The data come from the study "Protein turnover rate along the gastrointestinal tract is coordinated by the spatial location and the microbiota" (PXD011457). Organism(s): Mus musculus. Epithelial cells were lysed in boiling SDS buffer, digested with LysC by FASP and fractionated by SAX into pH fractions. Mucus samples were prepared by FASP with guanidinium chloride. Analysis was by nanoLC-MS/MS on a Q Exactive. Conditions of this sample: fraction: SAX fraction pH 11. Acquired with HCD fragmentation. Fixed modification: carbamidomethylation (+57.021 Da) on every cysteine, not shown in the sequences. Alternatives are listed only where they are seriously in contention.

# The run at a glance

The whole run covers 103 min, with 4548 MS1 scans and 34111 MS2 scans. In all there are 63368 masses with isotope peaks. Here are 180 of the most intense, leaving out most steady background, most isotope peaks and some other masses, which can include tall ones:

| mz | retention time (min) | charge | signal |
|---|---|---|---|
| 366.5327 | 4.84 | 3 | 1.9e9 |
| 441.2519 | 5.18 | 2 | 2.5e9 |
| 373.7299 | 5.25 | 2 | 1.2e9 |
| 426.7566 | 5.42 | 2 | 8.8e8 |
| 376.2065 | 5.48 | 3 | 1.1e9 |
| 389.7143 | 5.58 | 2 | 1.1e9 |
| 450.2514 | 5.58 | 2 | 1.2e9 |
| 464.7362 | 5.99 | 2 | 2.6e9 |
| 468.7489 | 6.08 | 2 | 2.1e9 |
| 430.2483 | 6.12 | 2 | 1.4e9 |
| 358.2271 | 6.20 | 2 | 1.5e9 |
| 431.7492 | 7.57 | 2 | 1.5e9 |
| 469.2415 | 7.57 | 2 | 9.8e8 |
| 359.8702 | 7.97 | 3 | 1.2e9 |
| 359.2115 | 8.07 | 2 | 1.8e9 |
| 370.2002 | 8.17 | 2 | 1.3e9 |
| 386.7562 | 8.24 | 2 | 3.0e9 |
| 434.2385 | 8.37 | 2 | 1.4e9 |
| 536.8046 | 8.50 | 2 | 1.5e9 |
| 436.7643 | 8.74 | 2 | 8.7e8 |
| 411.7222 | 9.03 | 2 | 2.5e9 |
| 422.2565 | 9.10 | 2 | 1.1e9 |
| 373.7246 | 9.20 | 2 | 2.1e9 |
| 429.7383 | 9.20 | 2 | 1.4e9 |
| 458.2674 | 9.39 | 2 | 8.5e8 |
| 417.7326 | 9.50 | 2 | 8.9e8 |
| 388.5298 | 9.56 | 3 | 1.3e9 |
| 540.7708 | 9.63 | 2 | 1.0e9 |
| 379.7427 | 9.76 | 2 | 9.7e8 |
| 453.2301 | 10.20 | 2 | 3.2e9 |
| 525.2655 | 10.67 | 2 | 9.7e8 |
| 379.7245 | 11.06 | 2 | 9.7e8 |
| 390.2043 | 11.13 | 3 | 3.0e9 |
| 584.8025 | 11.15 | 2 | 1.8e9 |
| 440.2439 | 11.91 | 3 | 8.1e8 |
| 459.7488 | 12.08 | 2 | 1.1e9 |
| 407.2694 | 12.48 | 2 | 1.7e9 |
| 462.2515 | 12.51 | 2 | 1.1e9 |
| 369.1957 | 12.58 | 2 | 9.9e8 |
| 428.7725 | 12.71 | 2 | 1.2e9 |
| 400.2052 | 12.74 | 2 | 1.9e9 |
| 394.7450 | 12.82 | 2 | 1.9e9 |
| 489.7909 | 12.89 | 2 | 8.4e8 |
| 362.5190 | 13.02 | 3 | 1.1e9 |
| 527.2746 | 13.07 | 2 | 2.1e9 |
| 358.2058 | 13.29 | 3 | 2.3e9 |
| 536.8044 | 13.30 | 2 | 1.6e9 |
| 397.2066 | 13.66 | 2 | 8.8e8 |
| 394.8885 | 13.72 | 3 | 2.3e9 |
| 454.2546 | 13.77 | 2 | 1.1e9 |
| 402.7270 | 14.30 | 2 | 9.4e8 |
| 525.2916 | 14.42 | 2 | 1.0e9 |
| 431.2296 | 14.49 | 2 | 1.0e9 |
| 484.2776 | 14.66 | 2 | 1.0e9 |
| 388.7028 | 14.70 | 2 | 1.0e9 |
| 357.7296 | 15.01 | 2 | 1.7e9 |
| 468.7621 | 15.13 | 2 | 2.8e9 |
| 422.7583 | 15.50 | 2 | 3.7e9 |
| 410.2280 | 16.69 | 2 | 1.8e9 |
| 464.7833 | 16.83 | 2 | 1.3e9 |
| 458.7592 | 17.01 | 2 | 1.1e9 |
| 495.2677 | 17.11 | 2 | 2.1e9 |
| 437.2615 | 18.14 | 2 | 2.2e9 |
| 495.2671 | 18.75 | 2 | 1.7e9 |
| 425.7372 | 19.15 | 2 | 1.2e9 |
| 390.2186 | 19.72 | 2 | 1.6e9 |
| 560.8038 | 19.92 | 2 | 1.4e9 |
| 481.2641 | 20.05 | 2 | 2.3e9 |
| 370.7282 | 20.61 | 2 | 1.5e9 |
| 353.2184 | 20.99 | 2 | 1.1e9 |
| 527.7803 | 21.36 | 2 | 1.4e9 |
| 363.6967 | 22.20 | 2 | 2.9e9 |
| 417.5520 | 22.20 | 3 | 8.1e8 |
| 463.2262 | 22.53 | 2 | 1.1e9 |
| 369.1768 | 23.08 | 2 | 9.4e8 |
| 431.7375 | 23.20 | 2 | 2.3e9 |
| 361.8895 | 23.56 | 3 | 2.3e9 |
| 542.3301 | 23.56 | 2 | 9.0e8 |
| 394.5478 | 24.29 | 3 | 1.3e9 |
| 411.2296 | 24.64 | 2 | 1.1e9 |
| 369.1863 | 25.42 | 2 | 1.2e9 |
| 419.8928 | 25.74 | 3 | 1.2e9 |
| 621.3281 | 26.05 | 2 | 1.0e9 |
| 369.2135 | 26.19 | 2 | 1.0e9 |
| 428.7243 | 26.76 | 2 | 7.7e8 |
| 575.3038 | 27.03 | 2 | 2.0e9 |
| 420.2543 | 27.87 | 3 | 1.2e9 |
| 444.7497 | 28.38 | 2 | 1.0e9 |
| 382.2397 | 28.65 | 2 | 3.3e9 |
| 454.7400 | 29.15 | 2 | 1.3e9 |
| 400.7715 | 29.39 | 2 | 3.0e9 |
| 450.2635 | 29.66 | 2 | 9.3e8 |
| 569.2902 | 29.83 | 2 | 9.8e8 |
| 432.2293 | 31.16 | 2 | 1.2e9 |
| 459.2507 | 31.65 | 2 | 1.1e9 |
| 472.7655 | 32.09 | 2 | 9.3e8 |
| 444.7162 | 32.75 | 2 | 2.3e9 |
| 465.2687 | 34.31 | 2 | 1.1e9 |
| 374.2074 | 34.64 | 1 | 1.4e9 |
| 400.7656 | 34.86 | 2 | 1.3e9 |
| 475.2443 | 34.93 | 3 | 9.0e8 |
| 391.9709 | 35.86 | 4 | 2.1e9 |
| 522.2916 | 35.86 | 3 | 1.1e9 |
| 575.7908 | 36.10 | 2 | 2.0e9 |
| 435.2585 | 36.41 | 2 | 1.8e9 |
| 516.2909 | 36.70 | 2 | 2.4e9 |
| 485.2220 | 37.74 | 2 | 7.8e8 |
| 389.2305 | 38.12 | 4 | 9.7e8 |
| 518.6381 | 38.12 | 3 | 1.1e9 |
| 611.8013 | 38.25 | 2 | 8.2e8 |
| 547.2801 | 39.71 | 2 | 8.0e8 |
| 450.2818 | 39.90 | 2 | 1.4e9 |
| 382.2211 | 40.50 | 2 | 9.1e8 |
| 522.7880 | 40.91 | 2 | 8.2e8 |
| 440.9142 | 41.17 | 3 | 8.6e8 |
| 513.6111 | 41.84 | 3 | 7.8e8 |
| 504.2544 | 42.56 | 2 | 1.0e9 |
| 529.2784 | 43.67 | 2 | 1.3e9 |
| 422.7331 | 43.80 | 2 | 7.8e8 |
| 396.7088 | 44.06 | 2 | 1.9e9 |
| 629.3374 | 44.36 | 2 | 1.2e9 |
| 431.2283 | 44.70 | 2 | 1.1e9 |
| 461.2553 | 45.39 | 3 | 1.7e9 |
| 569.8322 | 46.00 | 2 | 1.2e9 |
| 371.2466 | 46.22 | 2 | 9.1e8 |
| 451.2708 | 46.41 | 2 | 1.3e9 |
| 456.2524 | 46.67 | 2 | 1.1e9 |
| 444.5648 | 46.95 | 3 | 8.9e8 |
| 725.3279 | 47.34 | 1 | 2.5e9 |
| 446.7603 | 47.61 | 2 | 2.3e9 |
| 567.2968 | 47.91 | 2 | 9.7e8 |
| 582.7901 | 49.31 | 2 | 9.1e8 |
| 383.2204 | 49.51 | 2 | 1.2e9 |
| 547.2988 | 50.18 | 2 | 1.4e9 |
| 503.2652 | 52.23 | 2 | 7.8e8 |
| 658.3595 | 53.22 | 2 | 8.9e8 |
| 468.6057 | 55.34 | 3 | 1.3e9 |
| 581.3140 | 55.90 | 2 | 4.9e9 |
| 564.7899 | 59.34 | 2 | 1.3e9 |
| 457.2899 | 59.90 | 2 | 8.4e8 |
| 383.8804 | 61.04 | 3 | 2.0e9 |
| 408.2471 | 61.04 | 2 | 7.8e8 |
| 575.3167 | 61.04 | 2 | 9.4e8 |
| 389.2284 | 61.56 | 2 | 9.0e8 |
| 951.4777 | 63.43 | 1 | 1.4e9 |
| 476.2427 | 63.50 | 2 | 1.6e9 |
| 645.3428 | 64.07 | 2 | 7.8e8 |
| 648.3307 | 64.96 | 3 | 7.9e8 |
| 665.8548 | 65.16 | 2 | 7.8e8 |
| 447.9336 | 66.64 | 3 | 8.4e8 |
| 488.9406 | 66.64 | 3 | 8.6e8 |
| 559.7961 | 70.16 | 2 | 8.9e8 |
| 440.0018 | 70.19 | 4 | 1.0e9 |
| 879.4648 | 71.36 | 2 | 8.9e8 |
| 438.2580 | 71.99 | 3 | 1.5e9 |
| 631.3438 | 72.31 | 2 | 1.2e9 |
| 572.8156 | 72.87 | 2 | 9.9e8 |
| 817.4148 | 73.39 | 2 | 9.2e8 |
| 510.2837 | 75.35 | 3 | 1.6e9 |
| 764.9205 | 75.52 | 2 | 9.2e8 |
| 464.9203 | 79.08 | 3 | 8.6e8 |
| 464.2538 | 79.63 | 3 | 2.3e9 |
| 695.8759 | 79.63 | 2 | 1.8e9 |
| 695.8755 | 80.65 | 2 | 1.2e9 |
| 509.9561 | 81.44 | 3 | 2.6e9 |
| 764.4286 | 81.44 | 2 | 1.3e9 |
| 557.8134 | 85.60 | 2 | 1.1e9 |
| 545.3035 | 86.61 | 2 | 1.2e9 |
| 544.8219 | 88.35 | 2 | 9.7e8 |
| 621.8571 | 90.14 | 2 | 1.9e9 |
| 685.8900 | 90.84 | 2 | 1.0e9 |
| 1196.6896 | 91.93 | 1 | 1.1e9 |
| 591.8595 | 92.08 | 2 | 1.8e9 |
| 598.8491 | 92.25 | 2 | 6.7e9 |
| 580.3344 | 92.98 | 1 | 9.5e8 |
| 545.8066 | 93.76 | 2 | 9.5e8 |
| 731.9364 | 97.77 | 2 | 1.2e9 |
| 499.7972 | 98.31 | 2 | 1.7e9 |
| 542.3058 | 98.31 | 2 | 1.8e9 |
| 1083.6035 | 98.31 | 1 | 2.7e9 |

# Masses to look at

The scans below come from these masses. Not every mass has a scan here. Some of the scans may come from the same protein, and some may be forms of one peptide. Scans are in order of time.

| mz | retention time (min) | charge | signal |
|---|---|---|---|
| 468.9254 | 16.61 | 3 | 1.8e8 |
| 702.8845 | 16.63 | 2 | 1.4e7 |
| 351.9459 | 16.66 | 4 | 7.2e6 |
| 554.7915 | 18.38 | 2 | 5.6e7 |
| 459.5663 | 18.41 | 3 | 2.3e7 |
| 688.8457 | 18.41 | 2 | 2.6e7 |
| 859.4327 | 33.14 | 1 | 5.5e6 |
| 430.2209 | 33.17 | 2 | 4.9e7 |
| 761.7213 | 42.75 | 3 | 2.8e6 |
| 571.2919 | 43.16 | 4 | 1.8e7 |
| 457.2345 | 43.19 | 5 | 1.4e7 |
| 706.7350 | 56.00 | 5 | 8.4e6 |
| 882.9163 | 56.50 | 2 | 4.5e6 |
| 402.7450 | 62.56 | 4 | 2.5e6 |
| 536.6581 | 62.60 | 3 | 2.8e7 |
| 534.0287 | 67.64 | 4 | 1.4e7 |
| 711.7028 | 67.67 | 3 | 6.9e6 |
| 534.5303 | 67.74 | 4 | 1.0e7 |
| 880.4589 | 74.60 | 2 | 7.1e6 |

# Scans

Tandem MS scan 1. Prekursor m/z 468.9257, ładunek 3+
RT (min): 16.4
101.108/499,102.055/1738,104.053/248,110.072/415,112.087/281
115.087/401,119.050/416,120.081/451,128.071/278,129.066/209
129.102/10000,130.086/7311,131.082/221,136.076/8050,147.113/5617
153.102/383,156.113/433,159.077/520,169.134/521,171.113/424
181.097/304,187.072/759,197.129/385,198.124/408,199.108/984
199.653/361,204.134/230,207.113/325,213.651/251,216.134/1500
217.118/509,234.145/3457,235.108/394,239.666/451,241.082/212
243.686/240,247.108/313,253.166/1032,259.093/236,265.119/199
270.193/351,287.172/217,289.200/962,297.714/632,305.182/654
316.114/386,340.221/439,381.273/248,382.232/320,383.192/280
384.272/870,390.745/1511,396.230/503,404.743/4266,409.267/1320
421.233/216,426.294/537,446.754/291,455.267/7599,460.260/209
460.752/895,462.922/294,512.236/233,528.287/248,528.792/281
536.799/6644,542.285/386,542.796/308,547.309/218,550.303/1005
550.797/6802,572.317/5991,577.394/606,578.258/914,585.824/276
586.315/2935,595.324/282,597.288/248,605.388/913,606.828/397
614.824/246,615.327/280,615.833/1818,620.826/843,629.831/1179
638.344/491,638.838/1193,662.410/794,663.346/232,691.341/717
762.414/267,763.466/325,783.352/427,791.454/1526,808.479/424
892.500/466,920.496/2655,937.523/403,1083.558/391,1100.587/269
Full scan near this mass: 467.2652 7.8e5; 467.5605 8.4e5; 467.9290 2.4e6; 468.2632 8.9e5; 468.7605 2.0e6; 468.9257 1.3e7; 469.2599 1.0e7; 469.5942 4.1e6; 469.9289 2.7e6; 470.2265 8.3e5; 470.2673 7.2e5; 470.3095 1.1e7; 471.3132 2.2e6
Sequence: LRRPVGEEYASK (very strong, 99%)
Protein: Haloacid dehalogenase-like hydrolase domain-containing protein 3 (Hdhd3, Q9CYW4)
Peak labels:
101.11 → imm(K)
102.06 → imm(E)
112.09 → imm(R-NH3)
129.10 → y1-H2O
130.09 → y1-NH3
131.08 → int(AS-CO)
136.08 → imm(Y)
147.11 → y1
159.08 → int(AS)
169.13 → int(PV-CO)
187.07 → int(GE)
197.13 → int(PV)
207.11 → int(YA-CO)
213.65 → b3^2
216.13 → y2-H2O
217.12 → y2-NH3
234.15 → y2
235.11 → int(YA)
241.08 → int(EE-H2O)
253.17 → b2-NH3
259.09 → int(EE)
270.19 → b2
287.17 → y3-H2O
305.18 → y3
316.11 → int(GEE)
340.22 → b6^2
383.19 → int(PVGE)
396.23 → b7-NH3^2
404.74 → b7^2
409.27 → b3-NH3
426.29 → b3
460.26 → b8-H2O^2
460.75 → b8-NH3^2
462.92 → precursor-H2O^3
512.24 → int(PVGEE)
542.29 → b9-NH3^2
550.80 → b9^2
586.32 → b10^2
597.29 → y5
605.39 → b5-NH3
620.83 → b11-H2O^2
629.83 → b11^2
662.41 → b6-NH3
783.35 → y7
791.45 → b7-NH3
808.48 → b7
920.50 → b8-NH3
937.52 → b8
1083.56 → b9-NH3
1100.59 → b9

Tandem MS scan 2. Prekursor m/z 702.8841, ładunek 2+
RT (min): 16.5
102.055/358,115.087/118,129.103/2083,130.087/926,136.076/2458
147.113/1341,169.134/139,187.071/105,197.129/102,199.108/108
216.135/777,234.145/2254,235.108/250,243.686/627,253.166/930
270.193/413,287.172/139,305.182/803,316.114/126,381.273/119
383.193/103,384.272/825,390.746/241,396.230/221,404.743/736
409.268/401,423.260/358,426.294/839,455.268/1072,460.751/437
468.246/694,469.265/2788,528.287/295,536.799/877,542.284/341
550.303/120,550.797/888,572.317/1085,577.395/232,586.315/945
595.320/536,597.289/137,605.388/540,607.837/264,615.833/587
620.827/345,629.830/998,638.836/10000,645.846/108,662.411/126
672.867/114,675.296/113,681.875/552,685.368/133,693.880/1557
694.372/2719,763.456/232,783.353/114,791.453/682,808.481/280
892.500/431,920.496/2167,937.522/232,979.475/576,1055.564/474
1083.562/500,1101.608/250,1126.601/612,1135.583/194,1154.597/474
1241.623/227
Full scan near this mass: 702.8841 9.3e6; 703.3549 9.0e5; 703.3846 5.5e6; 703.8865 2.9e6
Same neutral mass as scan 1, at another charge and at about the same time. Shared peaks include scan 1's b9^2, b10^2, b11^2, y1, y2, y3, y5 and y7.
Sequence: LRRPVGEEYASK (very strong, 99%)
Protein: Haloacid dehalogenase-like hydrolase domain-containing protein 3 (Hdhd3, Q9CYW4)
Peak labels:
102.06 → imm(E)
129.10 → y1-H2O
130.09 → y1-NH3
136.08 → imm(Y)
147.11 → y1
169.13 → int(PV-CO)
187.07 → int(GE)
197.13 → int(PV)
216.14 → y2-H2O
234.15 → y2
235.11 → int(YA)
253.17 → b2-NH3
270.19 → b2
287.17 → y3-H2O
305.18 → y3
316.11 → int(GEE)
383.19 → int(PVGE)
396.23 → b7-NH3^2
404.74 → b7^2
409.27 → b3-NH3
426.29 → b3
460.75 → b8-NH3^2
468.25 → y4
469.27 → b8^2
542.28 → b9-NH3^2
550.80 → b9^2
586.32 → b10^2
597.29 → y5
605.39 → b5-NH3
620.83 → b11-H2O^2
629.83 → b11^2
662.41 → b6-NH3
675.30 → int(PVGEEY)
693.88 → precursor-H2O^2
694.37 → precursor-NH3^2
783.35 → y7
791.45 → b7-NH3
808.48 → b7
920.50 → b8-NH3
937.52 → b8
979.48 → y9
1083.56 → b9-NH3
1135.58 → y10
1154.60 → b10-NH3
1241.62 → b11-NH3

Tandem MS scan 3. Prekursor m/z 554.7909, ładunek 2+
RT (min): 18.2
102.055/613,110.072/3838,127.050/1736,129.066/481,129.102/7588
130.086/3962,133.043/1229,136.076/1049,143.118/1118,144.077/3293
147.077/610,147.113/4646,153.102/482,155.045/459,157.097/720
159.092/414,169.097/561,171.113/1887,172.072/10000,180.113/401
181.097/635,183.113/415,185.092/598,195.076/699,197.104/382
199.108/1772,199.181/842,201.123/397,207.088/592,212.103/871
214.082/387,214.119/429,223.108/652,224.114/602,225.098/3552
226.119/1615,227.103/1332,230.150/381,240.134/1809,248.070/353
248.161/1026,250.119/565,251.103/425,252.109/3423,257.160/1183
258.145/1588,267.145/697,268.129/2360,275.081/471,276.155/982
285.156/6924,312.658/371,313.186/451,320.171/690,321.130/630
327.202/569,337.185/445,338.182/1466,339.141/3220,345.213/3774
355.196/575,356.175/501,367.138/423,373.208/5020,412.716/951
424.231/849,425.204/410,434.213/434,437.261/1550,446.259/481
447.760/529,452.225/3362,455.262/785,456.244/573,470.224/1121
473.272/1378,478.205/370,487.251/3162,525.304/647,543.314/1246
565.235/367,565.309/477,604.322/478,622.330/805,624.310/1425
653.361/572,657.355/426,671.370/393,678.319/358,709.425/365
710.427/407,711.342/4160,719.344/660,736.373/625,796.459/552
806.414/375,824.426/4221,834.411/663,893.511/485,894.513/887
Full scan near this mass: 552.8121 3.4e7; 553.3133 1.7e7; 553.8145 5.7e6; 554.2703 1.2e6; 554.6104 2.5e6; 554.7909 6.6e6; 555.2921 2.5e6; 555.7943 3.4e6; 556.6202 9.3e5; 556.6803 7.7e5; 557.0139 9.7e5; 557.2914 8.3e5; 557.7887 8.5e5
Sequence: NGLLSHNPEK (very strong, 99%)
Protein: 55 kDa erythrocyte membrane protein (Mpp1, P70290)
Peak labels:
102.06 → imm(E)
110.07 → imm(H)
129.10 → y1-H2O
130.09 → y1-NH3
143.12 → int(GL-CO)
144.08 → a2
147.11 → y1
155.05 → b2-NH3
171.11 → int(GL)
172.07 → b2
183.11 → int(LS-H2O)
197.10 → int(SH-CO)
199.11 → int(PE-CO)
201.12 → int(LS)
207.09 → int(SH-H2O)
212.10 → int(NP)
224.11 → int(HN-CO)
225.10 → int(SH)
227.10 → int(PE)
252.11 → int(HN)
257.16 → a3
258.15 → y2-H2O
267.15 → b3-H2O
268.13 → b3-NH3
276.16 → y2
285.16 → b3
312.66 → y5^2
320.17 → int(LSH-H2O)
321.13 → int(SHN-H2O)
338.18 → int(LSH)
339.14 → int(SHN)
355.20 → y3-H2O
356.18 → y6^2
373.21 → y3
412.72 → y7^2
452.23 → int(LSHN)
470.22 → y4-NH3
478.21 → int(HNPE)
487.25 → y4
604.32 → b6-H2O
622.33 → b6
624.31 → y5
711.34 → y6
719.34 → b7-NH3
736.37 → b7
806.41 → y7-H2O
824.43 → y7

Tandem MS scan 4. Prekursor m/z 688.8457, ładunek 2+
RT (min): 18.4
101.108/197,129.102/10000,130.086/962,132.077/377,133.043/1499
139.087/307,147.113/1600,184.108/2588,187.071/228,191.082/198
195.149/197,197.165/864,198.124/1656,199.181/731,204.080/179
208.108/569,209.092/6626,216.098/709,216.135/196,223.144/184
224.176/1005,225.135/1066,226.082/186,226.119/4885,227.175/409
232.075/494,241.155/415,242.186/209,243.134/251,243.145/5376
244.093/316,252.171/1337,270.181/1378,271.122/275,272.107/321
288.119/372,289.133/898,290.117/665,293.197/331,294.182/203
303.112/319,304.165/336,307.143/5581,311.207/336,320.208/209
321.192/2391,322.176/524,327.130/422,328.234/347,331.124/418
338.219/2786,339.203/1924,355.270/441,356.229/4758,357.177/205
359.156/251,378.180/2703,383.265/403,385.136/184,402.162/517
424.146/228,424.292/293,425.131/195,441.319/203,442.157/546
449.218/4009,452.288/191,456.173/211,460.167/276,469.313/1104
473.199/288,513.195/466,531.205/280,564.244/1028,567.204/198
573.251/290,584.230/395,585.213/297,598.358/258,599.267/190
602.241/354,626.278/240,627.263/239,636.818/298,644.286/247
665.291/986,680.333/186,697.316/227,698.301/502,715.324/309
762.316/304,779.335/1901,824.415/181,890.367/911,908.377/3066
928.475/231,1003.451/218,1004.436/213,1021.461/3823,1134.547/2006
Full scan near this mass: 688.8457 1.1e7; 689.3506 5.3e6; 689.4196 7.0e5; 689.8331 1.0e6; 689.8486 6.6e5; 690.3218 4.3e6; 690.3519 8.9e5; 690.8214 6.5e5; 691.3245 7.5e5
Sequence: NKLIENTDAACK (very strong, 99%)
Protein: Glutathione S-transferase kappa 1 (Gstk1, Q9DCM2)
Peak labels:
101.11 → imm(K)
129.10 → y1-H2O
130.09 → y1-NH3
133.04 → imm(C(cam))
147.11 → y1
187.07 → int(DA)
199.18 → int(LI-CO)
204.08 → int(AC-CO)
216.10 → int(NT)
225.14 → b2-H2O
226.08 → int(EN-H2O)
226.12 → b2-NH3
227.18 → int(LI)
232.08 → int(AC)
242.19 → int(KL)
243.13 → int(IE)
243.15 → b2
244.09 → int(EN)
288.12 → int(TDA)
289.13 → y2-H2O
290.12 → y2-NH3
303.11 → int(AAC)
307.14 → y2
328.23 → a3
331.12 → int(NTD)
338.22 → b3-H2O
339.20 → b3-NH3
355.27 → int(KLI)
356.23 → b3
357.18 → int(IEN)
359.16 → int(TDAA)
378.18 → y3
402.16 → int(NTDA)
441.32 → a4
449.22 → y4
452.29 → b4-NH3
460.17 → int(ENTD)
469.31 → b4
564.24 → y5
598.36 → b5
665.29 → y6
680.33 → precursor-NH3^2
762.32 → y7-NH3
779.34 → y7
890.37 → y8-H2O
908.38 → y8
928.48 → b8
1003.45 → y9-H2O
1004.44 → y9-NH3
1021.46 → y9
1134.55 → y10

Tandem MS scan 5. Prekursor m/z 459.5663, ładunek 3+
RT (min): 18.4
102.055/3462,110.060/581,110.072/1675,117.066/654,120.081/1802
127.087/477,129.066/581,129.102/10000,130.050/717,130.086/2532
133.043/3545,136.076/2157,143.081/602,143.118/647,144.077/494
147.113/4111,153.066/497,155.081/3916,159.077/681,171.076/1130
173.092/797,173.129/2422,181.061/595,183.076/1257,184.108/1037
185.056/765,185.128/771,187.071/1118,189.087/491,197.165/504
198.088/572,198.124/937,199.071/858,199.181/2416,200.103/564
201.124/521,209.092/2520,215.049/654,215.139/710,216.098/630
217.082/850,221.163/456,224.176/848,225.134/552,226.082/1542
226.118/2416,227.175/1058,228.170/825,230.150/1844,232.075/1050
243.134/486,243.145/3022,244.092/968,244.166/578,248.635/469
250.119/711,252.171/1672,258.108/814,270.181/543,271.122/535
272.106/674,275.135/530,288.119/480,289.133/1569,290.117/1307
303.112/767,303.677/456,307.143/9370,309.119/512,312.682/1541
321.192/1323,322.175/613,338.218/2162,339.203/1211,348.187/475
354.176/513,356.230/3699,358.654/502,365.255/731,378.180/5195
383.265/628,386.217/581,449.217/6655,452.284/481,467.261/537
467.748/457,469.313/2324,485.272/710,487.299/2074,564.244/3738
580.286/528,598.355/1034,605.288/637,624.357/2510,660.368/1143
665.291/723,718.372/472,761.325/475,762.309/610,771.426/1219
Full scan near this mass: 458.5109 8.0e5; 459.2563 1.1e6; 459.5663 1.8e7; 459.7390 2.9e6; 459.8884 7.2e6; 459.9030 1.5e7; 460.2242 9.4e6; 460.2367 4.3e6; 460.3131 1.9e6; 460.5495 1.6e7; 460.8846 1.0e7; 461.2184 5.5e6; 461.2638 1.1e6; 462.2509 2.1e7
The same neutral mass as scan 4, in a different charge state and at about the same time. Shared peaks include scan 4's b4, b5, y1, y2, y3, y4, y5 and y6.
Sequence: NKLIENTDAACK (very strong, 99%)
Protein: Glutathione S-transferase kappa 1 (Gstk1, Q9DCM2)
Peak labels:
102.06 → imm(E)
129.10 → y1-H2O
130.09 → y1-NH3
133.04 → imm(C(cam))
147.11 → y1
225.13 → b2-H2O
226.12 → b2-NH3
243.15 → b2
258.11 → int(DAA)
288.12 → int(TDA)
289.13 → y2-H2O
290.12 → y2-NH3
303.11 → int(AAC)
307.14 → y2
338.22 → b3-H2O
339.20 → b3-NH3
348.19 → b6-NH3^2
356.23 → b3
378.18 → y3
449.22 → y4
452.28 → b4-NH3
469.31 → b4
564.24 → y5
598.36 → b5
665.29 → y6
761.33 → y7-H2O
762.31 → y7-NH3

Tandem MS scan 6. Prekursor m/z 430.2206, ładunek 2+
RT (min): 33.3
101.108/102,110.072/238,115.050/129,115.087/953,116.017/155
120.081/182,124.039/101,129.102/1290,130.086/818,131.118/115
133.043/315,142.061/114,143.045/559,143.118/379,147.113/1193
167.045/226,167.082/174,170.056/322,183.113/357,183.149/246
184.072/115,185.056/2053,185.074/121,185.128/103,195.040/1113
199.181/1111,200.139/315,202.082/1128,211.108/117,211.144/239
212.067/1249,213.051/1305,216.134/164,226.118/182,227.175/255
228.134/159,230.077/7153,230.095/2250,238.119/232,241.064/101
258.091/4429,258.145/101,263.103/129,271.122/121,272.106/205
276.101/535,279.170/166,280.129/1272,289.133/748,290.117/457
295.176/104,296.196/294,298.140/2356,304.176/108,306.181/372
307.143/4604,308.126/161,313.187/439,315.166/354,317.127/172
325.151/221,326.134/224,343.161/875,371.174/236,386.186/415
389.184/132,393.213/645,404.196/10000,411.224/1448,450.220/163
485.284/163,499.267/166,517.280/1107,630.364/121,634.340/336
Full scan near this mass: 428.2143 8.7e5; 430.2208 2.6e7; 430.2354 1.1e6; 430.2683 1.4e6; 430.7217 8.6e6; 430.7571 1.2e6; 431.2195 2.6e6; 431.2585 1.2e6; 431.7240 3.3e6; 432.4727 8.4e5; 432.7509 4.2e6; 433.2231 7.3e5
Sequence: DNLIPCK (very strong, 99%)
Protein: 55 kDa erythrocyte membrane protein (Mpp1, P70290) (or a close relative)
Peak labels:
101.11 → imm(K)
129.10 → y1-H2O
130.09 → y1-NH3
133.04 → imm(C(cam))
147.11 → y1
183.15 → int(IP-CO)
199.18 → int(LI-CO)
200.14 → int(NL-CO)
202.08 → a2
211.14 → int(IP)
212.07 → b2-H2O
213.05 → b2-NH3
227.18 → int(LI)
228.13 → int(NL)
230.08 → b2
230.10 → int(PC-CO)
258.09 → int(PC)
289.13 → y2-H2O
290.12 → y2-NH3
307.14 → y2
315.17 → a3
325.15 → b3-H2O
326.13 → b3-NH3
343.16 → b3
371.17 → int(IPC)
386.19 → y3-H2O
404.20 → y3
499.27 → y4-H2O
517.28 → y4
630.36 → y5

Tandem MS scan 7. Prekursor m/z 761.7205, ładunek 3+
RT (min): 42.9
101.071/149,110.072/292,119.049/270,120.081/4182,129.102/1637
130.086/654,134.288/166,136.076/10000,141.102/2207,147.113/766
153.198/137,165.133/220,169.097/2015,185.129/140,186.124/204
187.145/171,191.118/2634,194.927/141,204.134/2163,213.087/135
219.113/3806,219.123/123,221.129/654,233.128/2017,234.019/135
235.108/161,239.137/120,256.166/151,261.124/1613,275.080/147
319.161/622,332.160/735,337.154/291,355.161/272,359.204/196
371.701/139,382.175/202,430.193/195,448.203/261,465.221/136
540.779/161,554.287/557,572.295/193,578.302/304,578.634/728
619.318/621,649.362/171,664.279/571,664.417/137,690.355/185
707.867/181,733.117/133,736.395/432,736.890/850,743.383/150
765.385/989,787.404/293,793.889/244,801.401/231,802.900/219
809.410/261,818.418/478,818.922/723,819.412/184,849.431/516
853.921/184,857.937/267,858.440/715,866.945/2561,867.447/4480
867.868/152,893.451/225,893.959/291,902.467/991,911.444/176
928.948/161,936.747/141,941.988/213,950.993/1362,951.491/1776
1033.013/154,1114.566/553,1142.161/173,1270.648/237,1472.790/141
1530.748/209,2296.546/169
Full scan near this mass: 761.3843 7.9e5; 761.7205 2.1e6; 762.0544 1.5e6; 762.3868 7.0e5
Sequence: FAYPAPYTTRPPKKSEEDGK isolated at M+1 (very strong, 99%)
Protein: 55 kDa erythrocyte membrane protein (Mpp1, P70290)
Peak labels:
120.08 → imm(F)
129.10 → y1-H2O
130.09 → y1-NH3
136.08 → imm(Y)
141.10 → int(PA-CO)
147.11 → y1
169.10 → int(PA)
186.12 → y2-H2O
191.12 → a2
204.13 → y2
219.11 → b2
233.13 → int(YP-CO)
235.11 → int(AY)
261.12 → int(YP)
319.16 → y3
332.16 → int(AYP)
359.20 → int(TTR)
382.18 → b3
430.19 → y4-H2O
448.20 → y4
619.32 → int(PYTTR)
664.28 → y6
736.89 → y13^2
809.41 → y14-H2O^2
818.42 → y14^2
818.92 → y14^2+i
857.94 → y15-H2O^2
858.44 → y15-NH3^2
866.95 → y15^2
867.45 → y15^2+i
893.45 → y16-H2O^2
893.96 → y16-NH3^2
902.47 → y16^2
941.99 → y17-H2O^2
950.99 → y17^2
951.49 → y17^2+i
1114.57 → y10

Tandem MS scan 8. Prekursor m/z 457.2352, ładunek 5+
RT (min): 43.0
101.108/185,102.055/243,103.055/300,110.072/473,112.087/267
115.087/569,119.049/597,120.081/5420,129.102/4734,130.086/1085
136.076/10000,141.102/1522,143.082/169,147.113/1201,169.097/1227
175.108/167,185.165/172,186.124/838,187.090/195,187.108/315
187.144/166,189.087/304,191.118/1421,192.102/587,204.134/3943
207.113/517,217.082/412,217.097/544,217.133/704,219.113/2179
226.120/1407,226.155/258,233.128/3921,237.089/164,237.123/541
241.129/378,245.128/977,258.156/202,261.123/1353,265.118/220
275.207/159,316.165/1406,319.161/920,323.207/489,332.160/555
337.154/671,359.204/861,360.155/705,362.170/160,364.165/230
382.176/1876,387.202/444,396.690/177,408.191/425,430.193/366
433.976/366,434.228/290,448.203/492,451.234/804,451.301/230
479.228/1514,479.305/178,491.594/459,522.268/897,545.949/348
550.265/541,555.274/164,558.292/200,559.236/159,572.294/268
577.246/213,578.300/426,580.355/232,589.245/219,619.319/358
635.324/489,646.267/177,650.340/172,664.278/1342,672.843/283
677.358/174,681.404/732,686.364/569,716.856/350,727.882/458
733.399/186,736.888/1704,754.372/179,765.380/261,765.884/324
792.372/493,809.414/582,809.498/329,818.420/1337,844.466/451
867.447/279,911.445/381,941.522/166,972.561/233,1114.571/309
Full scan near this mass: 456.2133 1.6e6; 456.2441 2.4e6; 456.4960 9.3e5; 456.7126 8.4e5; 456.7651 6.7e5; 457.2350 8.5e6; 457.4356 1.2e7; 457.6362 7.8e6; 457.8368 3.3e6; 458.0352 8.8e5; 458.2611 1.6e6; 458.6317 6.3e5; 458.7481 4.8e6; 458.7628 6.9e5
Sequence: FAYPAPYTTRPPKKSEEDGK (very strong, 99%)
Protein: 55 kDa erythrocyte membrane protein (Mpp1, P70290)
Peak labels:
101.11 → imm(K)
102.06 → imm(E)
112.09 → imm(R-NH3)
120.08 → imm(F)
129.10 → y1-H2O
130.09 → y1-NH3
136.08 → imm(Y)
141.10 → int(PA-CO)
147.11 → y1
169.10 → int(PA)
186.12 → y2-H2O
187.11 → y2-NH3
189.09 → int(SE-CO)
191.12 → a2
204.13 → y2
217.08 → int(SE)
219.11 → b2
226.16 → int(PK)
233.13 → int(YP-CO)
237.12 → int(YT-CO)
258.16 → int(TR)
261.12 → int(YP)
265.12 → int(YT)
319.16 → y3
323.21 → int(PPK)
332.16 → int(AYP)
359.20 → int(TTR)
362.17 → int(PYT)
364.17 → b3-H2O
382.18 → b3
396.69 → y7^2
430.19 → y4-H2O
448.20 → y4
451.23 → a4
451.30 → int(PPKK)
479.23 → b4
479.31 → int(RPPK)
491.59 → y13^3
522.27 → a5
545.95 → y14^3
550.27 → b5
559.24 → y5-H2O
577.25 → y5
578.30 → y15^3
619.32 → int(PYTTR)
646.27 → y6-H2O
664.28 → y6
672.84 → b12-H2O^2
677.36 → y12-H2O^2
686.36 → y12^2
727.88 → y13-H2O^2
736.89 → y13^2
792.37 → y7
809.41 → y14-H2O^2
818.42 → y14^2
1114.57 → y10

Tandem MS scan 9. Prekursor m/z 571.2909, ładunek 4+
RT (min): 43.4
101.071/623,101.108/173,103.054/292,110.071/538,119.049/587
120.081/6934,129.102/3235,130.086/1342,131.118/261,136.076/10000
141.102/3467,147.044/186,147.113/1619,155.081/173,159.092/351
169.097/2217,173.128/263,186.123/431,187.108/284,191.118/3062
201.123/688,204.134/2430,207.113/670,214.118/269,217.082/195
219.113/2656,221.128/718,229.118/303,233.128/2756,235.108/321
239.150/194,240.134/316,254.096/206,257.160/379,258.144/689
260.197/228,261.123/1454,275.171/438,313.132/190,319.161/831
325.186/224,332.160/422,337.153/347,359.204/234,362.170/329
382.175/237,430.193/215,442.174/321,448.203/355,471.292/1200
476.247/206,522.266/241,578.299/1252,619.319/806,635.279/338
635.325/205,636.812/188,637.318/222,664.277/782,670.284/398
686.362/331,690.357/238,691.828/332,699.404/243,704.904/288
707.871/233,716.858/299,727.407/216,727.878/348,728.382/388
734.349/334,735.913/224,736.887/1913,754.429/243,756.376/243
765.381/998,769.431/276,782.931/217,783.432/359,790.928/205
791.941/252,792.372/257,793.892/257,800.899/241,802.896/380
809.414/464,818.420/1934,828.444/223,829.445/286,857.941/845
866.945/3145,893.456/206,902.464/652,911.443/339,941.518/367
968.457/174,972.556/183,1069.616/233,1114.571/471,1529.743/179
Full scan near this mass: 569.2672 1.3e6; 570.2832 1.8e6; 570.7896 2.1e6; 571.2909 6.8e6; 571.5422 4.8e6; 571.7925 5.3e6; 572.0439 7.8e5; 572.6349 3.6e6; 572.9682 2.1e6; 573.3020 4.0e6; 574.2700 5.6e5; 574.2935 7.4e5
The same neutral mass as scan 8, at another charge and at about the same time. Shared peaks include scan 8's y4, y6, y7, y10, y12^2, y13^2, y14^2 and y15^3.
Sequence: FAYPAPYTTRPPKKSEEDGK (very strong, 99%)
Protein: 55 kDa erythrocyte membrane protein (Mpp1, P70290)
Peak labels:
101.11 → imm(K)
120.08 → imm(F)
129.10 → y1-H2O
130.09 → y1-NH3
136.08 → imm(Y)
141.10 → int(PA-CO)
147.11 → y1
169.10 → int(PA)
186.12 → y2-H2O
187.11 → y2-NH3
191.12 → a2
204.13 → y2
207.11 → int(AY-CO)
217.08 → int(SE)
219.11 → b2
233.13 → int(YP-CO)
235.11 → int(AY)
261.12 → int(YP)
319.16 → y3
332.16 → int(AYP)
359.20 → int(TTR)
362.17 → int(PYT)
382.18 → b3
430.19 → y4-H2O
448.20 → y4
522.27 → int(YTTR)
578.30 → y15^3
619.32 → int(PYTTR)
664.28 → y6
686.36 → y12^2
727.88 → y13-H2O^2
728.38 → y13-H2O^2+i
736.89 → y13^2
792.37 → y7
809.41 → y14-H2O^2
818.42 → y14^2
857.94 → y15-H2O^2
866.95 → y15^2
893.46 → y16-H2O^2
902.46 → y16^2
1114.57 → y10

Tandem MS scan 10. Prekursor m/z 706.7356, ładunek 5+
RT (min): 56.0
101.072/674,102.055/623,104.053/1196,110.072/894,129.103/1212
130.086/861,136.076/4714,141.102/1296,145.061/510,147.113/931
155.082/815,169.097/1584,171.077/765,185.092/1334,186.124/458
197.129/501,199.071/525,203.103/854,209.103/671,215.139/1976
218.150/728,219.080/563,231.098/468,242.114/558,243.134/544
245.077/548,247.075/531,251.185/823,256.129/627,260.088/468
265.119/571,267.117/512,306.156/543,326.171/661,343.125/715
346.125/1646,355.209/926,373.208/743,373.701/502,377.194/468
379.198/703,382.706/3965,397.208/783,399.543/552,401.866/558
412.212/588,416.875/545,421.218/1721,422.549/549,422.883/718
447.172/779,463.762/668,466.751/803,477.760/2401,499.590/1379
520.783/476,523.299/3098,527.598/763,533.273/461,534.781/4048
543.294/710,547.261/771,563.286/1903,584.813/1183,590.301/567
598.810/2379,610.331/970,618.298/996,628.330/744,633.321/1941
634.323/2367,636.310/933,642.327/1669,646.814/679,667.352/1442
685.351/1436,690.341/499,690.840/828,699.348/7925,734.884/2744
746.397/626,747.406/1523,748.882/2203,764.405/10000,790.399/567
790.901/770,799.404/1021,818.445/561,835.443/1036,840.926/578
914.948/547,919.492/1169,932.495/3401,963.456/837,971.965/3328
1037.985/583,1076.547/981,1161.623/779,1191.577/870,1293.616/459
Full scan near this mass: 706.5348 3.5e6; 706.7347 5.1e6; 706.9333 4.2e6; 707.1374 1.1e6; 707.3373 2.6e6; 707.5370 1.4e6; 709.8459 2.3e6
Sequence: RNRPETSLNQSNVTTEDMYTN(+0.98)GSPAPGSPAHAK isolated at M+1 (strong, 90%)
Protein: 55 kDa erythrocyte membrane protein (Mpp1, P70290)
Peak labels:
101.07 → imm(Q)
102.06 → imm(E)
104.05 → imm(M)
110.07 → imm(H)
129.10 → y1-H2O
130.09 → y1-NH3
136.08 → imm(Y)
141.10 → int(PA-CO)
145.06 → int(GS)
147.11 → y1
155.08 → int(PG)
169.10 → int(PA)
185.09 → int(SP)
203.10 → int(TT)
209.10 → int(AH)
218.15 → y2
219.08 → int(DM-CO)
231.10 → int(ET)
242.11 → int(GSP)
245.08 → int(ED)
247.08 → int(DM)
256.13 → int(SPA)
260.09 → int(N(+0.98)GS)
265.12 → int(YT)
306.16 → int(PAH)
346.13 → int(TED)
355.21 → y3
373.70 → y8-H2O^2
377.19 → int(PAHA)
382.71 → y8^2
399.54 → b10^3
412.21 → b7-H2O^2
421.22 → b7^2
447.17 → int(TTED)
466.75 → y10^2
477.76 → b8^2
499.59 → b13^3
523.30 → y5
533.27 → b14^3
534.78 → b9^2
547.26 → int(PGSPAH)
590.30 → b10-NH3^2
598.81 → b10^2
610.33 → y6
633.32 → b11-H2O^2
642.33 → b11^2
646.81 → y14^2
667.35 → y7
690.34 → b12-H2O^2
690.84 → b12-NH3^2
699.35 → b12^2
746.40 → y8-H2O
747.41 → y8-H2O+i
748.88 → b13^2
764.41 → y8
790.40 → b14-H2O^2
790.90 → b14-H2O^2+i
799.40 → b14^2
835.44 → y9
840.93 → b15-H2O^2
932.50 → y10
963.46 → b17-NH3^2
971.97 → b17^2
1076.55 → y12
1191.58 → y13

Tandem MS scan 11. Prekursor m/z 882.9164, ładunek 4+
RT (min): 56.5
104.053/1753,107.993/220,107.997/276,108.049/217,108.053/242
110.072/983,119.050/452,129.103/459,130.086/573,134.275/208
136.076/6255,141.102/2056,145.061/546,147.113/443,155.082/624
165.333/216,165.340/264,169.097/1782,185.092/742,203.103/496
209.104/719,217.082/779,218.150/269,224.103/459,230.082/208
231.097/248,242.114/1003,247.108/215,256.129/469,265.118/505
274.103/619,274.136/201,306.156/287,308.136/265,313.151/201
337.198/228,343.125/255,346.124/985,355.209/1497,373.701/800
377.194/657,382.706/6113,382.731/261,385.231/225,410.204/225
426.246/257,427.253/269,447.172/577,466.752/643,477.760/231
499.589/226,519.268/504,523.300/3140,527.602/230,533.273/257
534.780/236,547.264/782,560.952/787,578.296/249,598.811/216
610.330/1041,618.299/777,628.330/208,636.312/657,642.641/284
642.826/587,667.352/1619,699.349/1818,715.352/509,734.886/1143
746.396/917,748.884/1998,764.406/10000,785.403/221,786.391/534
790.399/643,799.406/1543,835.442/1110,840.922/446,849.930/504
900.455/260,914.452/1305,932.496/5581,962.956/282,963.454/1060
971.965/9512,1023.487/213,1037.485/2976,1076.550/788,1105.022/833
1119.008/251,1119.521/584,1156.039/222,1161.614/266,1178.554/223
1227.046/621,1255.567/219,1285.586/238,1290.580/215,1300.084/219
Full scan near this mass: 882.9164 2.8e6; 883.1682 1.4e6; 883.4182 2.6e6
Sequence: RNRPETSLNQSNVTTEDMYTN(+0.98)GSPAPGSPAHAK (strong, 90%)
Protein: 55 kDa erythrocyte membrane protein (Mpp1, P70290)
Peak labels:
104.05 → imm(M)
110.07 → imm(H)
129.10 → y1-H2O
130.09 → y1-NH3
136.08 → imm(Y)
141.10 → int(PA-CO)
145.06 → int(GS)
147.11 → y1
155.08 → int(PG)
169.10 → int(PA)
185.09 → int(SP)
203.10 → int(TT)
209.10 → int(AH)
217.08 → int(TN(+0.98))
218.15 → y2
224.10 → int(GSP-H2O)
231.10 → int(ET)
242.11 → int(GSP)
247.11 → int(YT-H2O)
256.13 → int(SPA)
265.12 → int(YT)
274.10 → int(TN(+0.98)G)
306.16 → int(PAH)
313.15 → int(GSPA)
337.20 → y3-H2O
346.12 → int(TED)
355.21 → y3
373.70 → y8-H2O^2
377.19 → int(PAHA)
382.71 → y8^2
410.20 → int(PAPGS)
426.25 → y4
427.25 → b3
447.17 → int(TTED)
466.75 → y10^2
477.76 → b8^2
499.59 → b13^3
523.30 → y5
533.27 → b14^3
534.78 → b9^2
547.26 → int(PGSPAH)
598.81 → b10^2
610.33 → y6
667.35 → y7
699.35 → b12^2
746.40 → y8-H2O
748.88 → b13^2
764.41 → y8
790.40 → b14-H2O^2
799.41 → b14^2
835.44 → y9
840.92 → b15-H2O^2
849.93 → b15^2
914.45 → b16^2
932.50 → y10
962.96 → b17-H2O^2
963.45 → b17-NH3^2
971.97 → b17^2
1037.49 → b18^2
1076.55 → y12
1119.01 → b19^2
1227.05 → b21^2
1255.57 → b22^2
1290.58 → b23-NH3^2

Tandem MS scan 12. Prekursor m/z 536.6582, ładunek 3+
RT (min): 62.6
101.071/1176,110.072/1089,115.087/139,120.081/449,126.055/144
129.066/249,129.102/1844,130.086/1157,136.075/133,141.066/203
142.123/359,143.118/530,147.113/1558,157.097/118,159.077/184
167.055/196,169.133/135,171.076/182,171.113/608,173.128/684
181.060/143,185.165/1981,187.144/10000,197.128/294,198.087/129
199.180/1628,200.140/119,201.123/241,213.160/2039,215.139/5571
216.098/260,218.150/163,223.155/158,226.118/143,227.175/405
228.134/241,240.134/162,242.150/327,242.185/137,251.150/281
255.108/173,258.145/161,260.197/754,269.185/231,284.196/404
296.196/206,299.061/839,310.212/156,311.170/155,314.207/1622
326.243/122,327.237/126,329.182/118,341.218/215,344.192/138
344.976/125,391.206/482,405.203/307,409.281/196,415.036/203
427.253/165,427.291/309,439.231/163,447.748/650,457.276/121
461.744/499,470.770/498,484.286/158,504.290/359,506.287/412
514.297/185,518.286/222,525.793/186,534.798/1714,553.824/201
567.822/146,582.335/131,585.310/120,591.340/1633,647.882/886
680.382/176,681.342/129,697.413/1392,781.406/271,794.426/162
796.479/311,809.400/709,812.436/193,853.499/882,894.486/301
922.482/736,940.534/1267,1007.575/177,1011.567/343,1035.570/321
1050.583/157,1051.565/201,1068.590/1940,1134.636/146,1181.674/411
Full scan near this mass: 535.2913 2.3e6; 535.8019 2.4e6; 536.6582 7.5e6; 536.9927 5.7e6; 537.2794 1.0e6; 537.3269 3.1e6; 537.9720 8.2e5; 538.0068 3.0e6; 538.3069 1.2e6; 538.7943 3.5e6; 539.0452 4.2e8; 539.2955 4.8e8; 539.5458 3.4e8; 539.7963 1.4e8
Sequence: TLVLIGASGVGRSHIK (very strong, 99%)
Protein: 55 kDa erythrocyte membrane protein (Mpp1, P70290)
Peak labels:
101.07 → int(GA-CO)
110.07 → imm(H)
129.07 → int(GA)
129.10 → y1-H2O
130.09 → y1-NH3
141.07 → int(AS-H2O)
143.12 → int(IG-CO)
147.11 → y1
157.10 → int(GV)
159.08 → int(AS)
171.11 → int(IG)
185.17 → int(LV-CO)
187.14 → a2
197.13 → b2-H2O
198.09 → int(GAS-H2O)
199.18 → int(LI-CO)
213.16 → int(LV)
215.14 → b2
216.10 → int(GAS)
223.16 → int(HI-CO)
227.18 → int(LI)
242.15 → int(IGA)
242.19 → y2-H2O
251.15 → int(HI)
260.20 → y2
284.20 → int(LIG)
296.20 → b3-H2O
314.21 → b3
326.24 → int(LVL)
329.18 → int(IGAS)
409.28 → b4-H2O
427.25 → y8^2
427.29 → b4
470.77 → y9^2
484.29 → y4
506.29 → y10^2
525.79 → y11-H2O^2
534.80 → y11^2
582.34 → y12-H2O^2
591.34 → y12^2
647.88 → y13^2
680.38 → y6-NH3
697.41 → y6
796.48 → y7
853.50 → y8
940.53 → y9
1011.57 → y10
1050.58 → y11-H2O
1051.57 → y11-NH3
1068.59 → y11
1181.67 → y12

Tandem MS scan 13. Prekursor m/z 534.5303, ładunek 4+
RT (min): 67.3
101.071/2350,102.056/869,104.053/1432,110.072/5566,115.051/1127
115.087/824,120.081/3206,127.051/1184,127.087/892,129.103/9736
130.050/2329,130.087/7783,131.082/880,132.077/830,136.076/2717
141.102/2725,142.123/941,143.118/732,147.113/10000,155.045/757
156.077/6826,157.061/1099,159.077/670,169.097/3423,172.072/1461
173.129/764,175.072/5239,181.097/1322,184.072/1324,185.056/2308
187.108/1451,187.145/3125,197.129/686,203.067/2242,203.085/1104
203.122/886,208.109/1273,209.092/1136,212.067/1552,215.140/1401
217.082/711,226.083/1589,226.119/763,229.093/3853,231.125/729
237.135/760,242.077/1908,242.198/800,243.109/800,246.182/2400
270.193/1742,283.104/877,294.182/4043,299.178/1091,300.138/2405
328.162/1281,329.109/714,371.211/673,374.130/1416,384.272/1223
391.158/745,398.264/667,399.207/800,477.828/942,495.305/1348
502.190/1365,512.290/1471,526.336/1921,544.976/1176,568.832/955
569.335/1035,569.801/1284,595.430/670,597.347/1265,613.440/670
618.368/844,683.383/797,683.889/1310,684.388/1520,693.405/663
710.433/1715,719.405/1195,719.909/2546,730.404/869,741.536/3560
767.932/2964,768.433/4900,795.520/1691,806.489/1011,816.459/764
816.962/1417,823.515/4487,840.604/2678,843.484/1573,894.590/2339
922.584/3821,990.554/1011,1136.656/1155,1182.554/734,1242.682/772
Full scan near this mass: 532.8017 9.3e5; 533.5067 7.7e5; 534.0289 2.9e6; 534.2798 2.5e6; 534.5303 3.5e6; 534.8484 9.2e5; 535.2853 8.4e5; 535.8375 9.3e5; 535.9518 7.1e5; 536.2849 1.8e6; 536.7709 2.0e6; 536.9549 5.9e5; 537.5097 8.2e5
Sequence: DSGNQPPAMVPRKGQYIFK isolated at M+2 (very strong, 99%)
Protein: Glutathione S-transferase kappa 1 (Gstk1, Q9DCM2)
Peak labels:
101.07 → imm(Q)
104.05 → imm(M)
120.08 → imm(F)
129.10 → y1-H2O
130.09 → y1-NH3
136.08 → imm(Y)
147.11 → y1
175.07 → a2
185.06 → b2-H2O
203.07 → b2
242.08 → b3-H2O
294.18 → y2
300.14 → int(PAM)
374.13 → b4
399.21 → int(PAMV)
502.19 → b5
512.29 → y13^3
568.83 → y9^2
569.34 → y9^2+i
618.37 → y10^2
683.89 → y11^2
684.39 → y11^2+i
719.41 → y12^2
719.91 → y12^2+i
730.40 → int(PRKGQY)
767.93 → y13^2
768.43 → y13^2+i
816.46 → y14^2
816.96 → y14^2+i
1136.66 → y9

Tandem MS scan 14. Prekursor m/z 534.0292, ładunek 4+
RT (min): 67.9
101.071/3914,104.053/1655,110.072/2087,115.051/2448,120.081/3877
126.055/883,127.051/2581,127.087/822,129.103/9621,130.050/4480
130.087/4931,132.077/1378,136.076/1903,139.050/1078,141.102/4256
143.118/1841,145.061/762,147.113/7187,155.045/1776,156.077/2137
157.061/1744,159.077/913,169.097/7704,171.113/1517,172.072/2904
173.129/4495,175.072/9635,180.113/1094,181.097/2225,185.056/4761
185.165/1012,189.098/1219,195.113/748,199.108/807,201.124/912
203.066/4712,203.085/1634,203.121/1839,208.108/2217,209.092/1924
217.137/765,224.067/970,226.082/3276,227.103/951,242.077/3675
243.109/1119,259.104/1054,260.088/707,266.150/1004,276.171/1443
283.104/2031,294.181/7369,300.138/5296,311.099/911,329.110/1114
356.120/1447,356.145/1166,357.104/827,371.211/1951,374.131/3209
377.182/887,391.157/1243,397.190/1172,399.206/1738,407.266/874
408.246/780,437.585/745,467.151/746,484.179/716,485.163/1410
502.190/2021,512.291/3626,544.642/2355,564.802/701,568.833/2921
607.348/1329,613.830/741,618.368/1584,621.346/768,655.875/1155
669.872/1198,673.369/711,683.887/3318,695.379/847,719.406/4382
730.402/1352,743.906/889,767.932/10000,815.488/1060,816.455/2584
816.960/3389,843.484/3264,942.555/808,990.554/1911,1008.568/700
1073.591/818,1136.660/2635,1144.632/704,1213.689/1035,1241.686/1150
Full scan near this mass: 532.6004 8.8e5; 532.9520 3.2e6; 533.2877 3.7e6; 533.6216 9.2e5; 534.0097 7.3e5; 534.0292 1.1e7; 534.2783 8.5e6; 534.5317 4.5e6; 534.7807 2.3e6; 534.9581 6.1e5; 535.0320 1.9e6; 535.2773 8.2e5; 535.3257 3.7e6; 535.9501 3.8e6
Sequence: DSGNQPPAMVPRKGQYIFK (very strong, 99%)
Protein: Glutathione S-transferase kappa 1 (Gstk1, Q9DCM2)
Peak labels:
101.07 → imm(Q)
104.05 → imm(M)
120.08 → imm(F)
127.05 → int(SG-H2O)
129.10 → y1-H2O
130.09 → y1-NH3
136.08 → imm(Y)
141.10 → int(PA-CO)
145.06 → int(SG)
147.11 → y1
169.10 → int(PA)
172.07 → int(GN)
175.07 → a2
185.06 → b2-H2O
195.11 → int(PP)
203.07 → b2
203.09 → int(AM)
242.08 → b3-H2O
243.11 → int(NQ)
259.10 → int(SGN)
260.09 → b3
266.15 → int(PPA)
276.17 → y2-H2O
294.18 → y2
300.14 → int(PAM)
356.12 → b4-H2O
357.10 → b4-NH3
374.13 → b4
397.19 → int(PPAM)
399.21 → int(PAMV)
407.27 → y3
484.18 → b5-H2O
485.16 → b5-NH3
502.19 → b5
512.29 → y13^3
544.64 → y14^3
568.83 → y9^2
618.37 → y10^2
683.89 → y11^2
719.41 → y12^2
730.40 → int(PRKGQY)
767.93 → y13^2
816.46 → y14^2
816.96 → y14^2+i
1136.66 → y9

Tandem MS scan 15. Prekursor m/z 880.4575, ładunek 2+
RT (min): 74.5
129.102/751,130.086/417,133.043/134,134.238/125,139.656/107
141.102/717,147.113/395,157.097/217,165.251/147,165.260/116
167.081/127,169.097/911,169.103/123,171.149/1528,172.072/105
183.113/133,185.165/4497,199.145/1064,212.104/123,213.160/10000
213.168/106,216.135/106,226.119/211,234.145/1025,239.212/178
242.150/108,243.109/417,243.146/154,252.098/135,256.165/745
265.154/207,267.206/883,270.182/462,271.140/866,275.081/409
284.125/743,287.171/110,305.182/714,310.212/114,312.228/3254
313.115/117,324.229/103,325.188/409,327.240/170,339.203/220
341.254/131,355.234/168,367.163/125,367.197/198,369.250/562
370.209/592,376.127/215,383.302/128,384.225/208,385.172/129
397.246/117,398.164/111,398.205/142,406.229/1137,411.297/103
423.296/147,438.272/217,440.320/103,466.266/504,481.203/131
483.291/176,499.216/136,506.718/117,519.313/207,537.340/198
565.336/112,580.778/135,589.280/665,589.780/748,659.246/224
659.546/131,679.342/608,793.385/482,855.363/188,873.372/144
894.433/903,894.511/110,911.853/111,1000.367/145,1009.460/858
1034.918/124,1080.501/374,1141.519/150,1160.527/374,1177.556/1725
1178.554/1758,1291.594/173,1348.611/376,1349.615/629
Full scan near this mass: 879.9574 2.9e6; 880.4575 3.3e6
Sequence: unknown

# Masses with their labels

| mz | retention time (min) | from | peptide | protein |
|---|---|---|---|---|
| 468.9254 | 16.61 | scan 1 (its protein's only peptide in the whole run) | LRRPVGEEYASK | Hdhd3 (rests on one peptide) |
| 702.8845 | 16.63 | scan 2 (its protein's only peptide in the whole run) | LRRPVGEEYASK | Hdhd3 (rests on one peptide) |
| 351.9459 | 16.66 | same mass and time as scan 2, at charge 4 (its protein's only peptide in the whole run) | LRRPVGEEYASK | Hdhd3 (rests on one peptide) |
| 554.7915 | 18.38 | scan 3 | NGLLSHNPEK | Mpp1 |
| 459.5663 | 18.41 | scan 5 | NKLIENTDAACK | Gstk1 |
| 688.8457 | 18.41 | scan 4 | NKLIENTDAACK | Gstk1 |
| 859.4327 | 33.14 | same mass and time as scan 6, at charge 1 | DNLIPCK | Mpp1 (or a close relative) |
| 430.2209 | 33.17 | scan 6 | DNLIPCK | Mpp1 (or a close relative) |
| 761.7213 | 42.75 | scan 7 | FAYPAPYTTRPPKKSEEDGK isolated at M+1 | Mpp1 |
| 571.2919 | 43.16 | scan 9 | FAYPAPYTTRPPKKSEEDGK | Mpp1 |
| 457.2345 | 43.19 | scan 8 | FAYPAPYTTRPPKKSEEDGK | Mpp1 |
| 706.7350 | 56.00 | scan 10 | RNRPETSLNQSNVTTEDMYTN(+0.98)GSPAPGSPAHAK isolated at M+1 | Mpp1 |
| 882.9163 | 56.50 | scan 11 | RNRPETSLNQSNVTTEDMYTN(+0.98)GSPAPGSPAHAK | Mpp1 |
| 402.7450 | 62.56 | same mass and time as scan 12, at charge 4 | TLVLIGASGVGRSHIK | Mpp1 |
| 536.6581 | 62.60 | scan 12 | TLVLIGASGVGRSHIK | Mpp1 |
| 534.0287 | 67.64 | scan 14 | DSGNQPPAMVPRKGQYIFK | Gstk1 |
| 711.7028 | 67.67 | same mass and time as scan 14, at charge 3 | DSGNQPPAMVPRKGQYIFK | Gstk1 |
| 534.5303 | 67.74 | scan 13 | DSGNQPPAMVPRKGQYIFK isolated at M+2 | Gstk1 |
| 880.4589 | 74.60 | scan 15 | unlabelled | - |

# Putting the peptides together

- Scans 3, 6, 7, 8, 9, 10, 11 and 12: 5 peptides of 55 kDa erythrocyte membrane protein (Mpp1, P70290). These scans cover residues 30-62, 174-180 and 284-329 of its 466 residues. 1 of the peptides could also come from a close relative.
- Scans 4, 5, 13 and 14: 2 peptides of Glutathione S-transferase kappa 1 (Gstk1, Q9DCM2). These scans cover residues 50-68 and 166-177 of its 226 residues.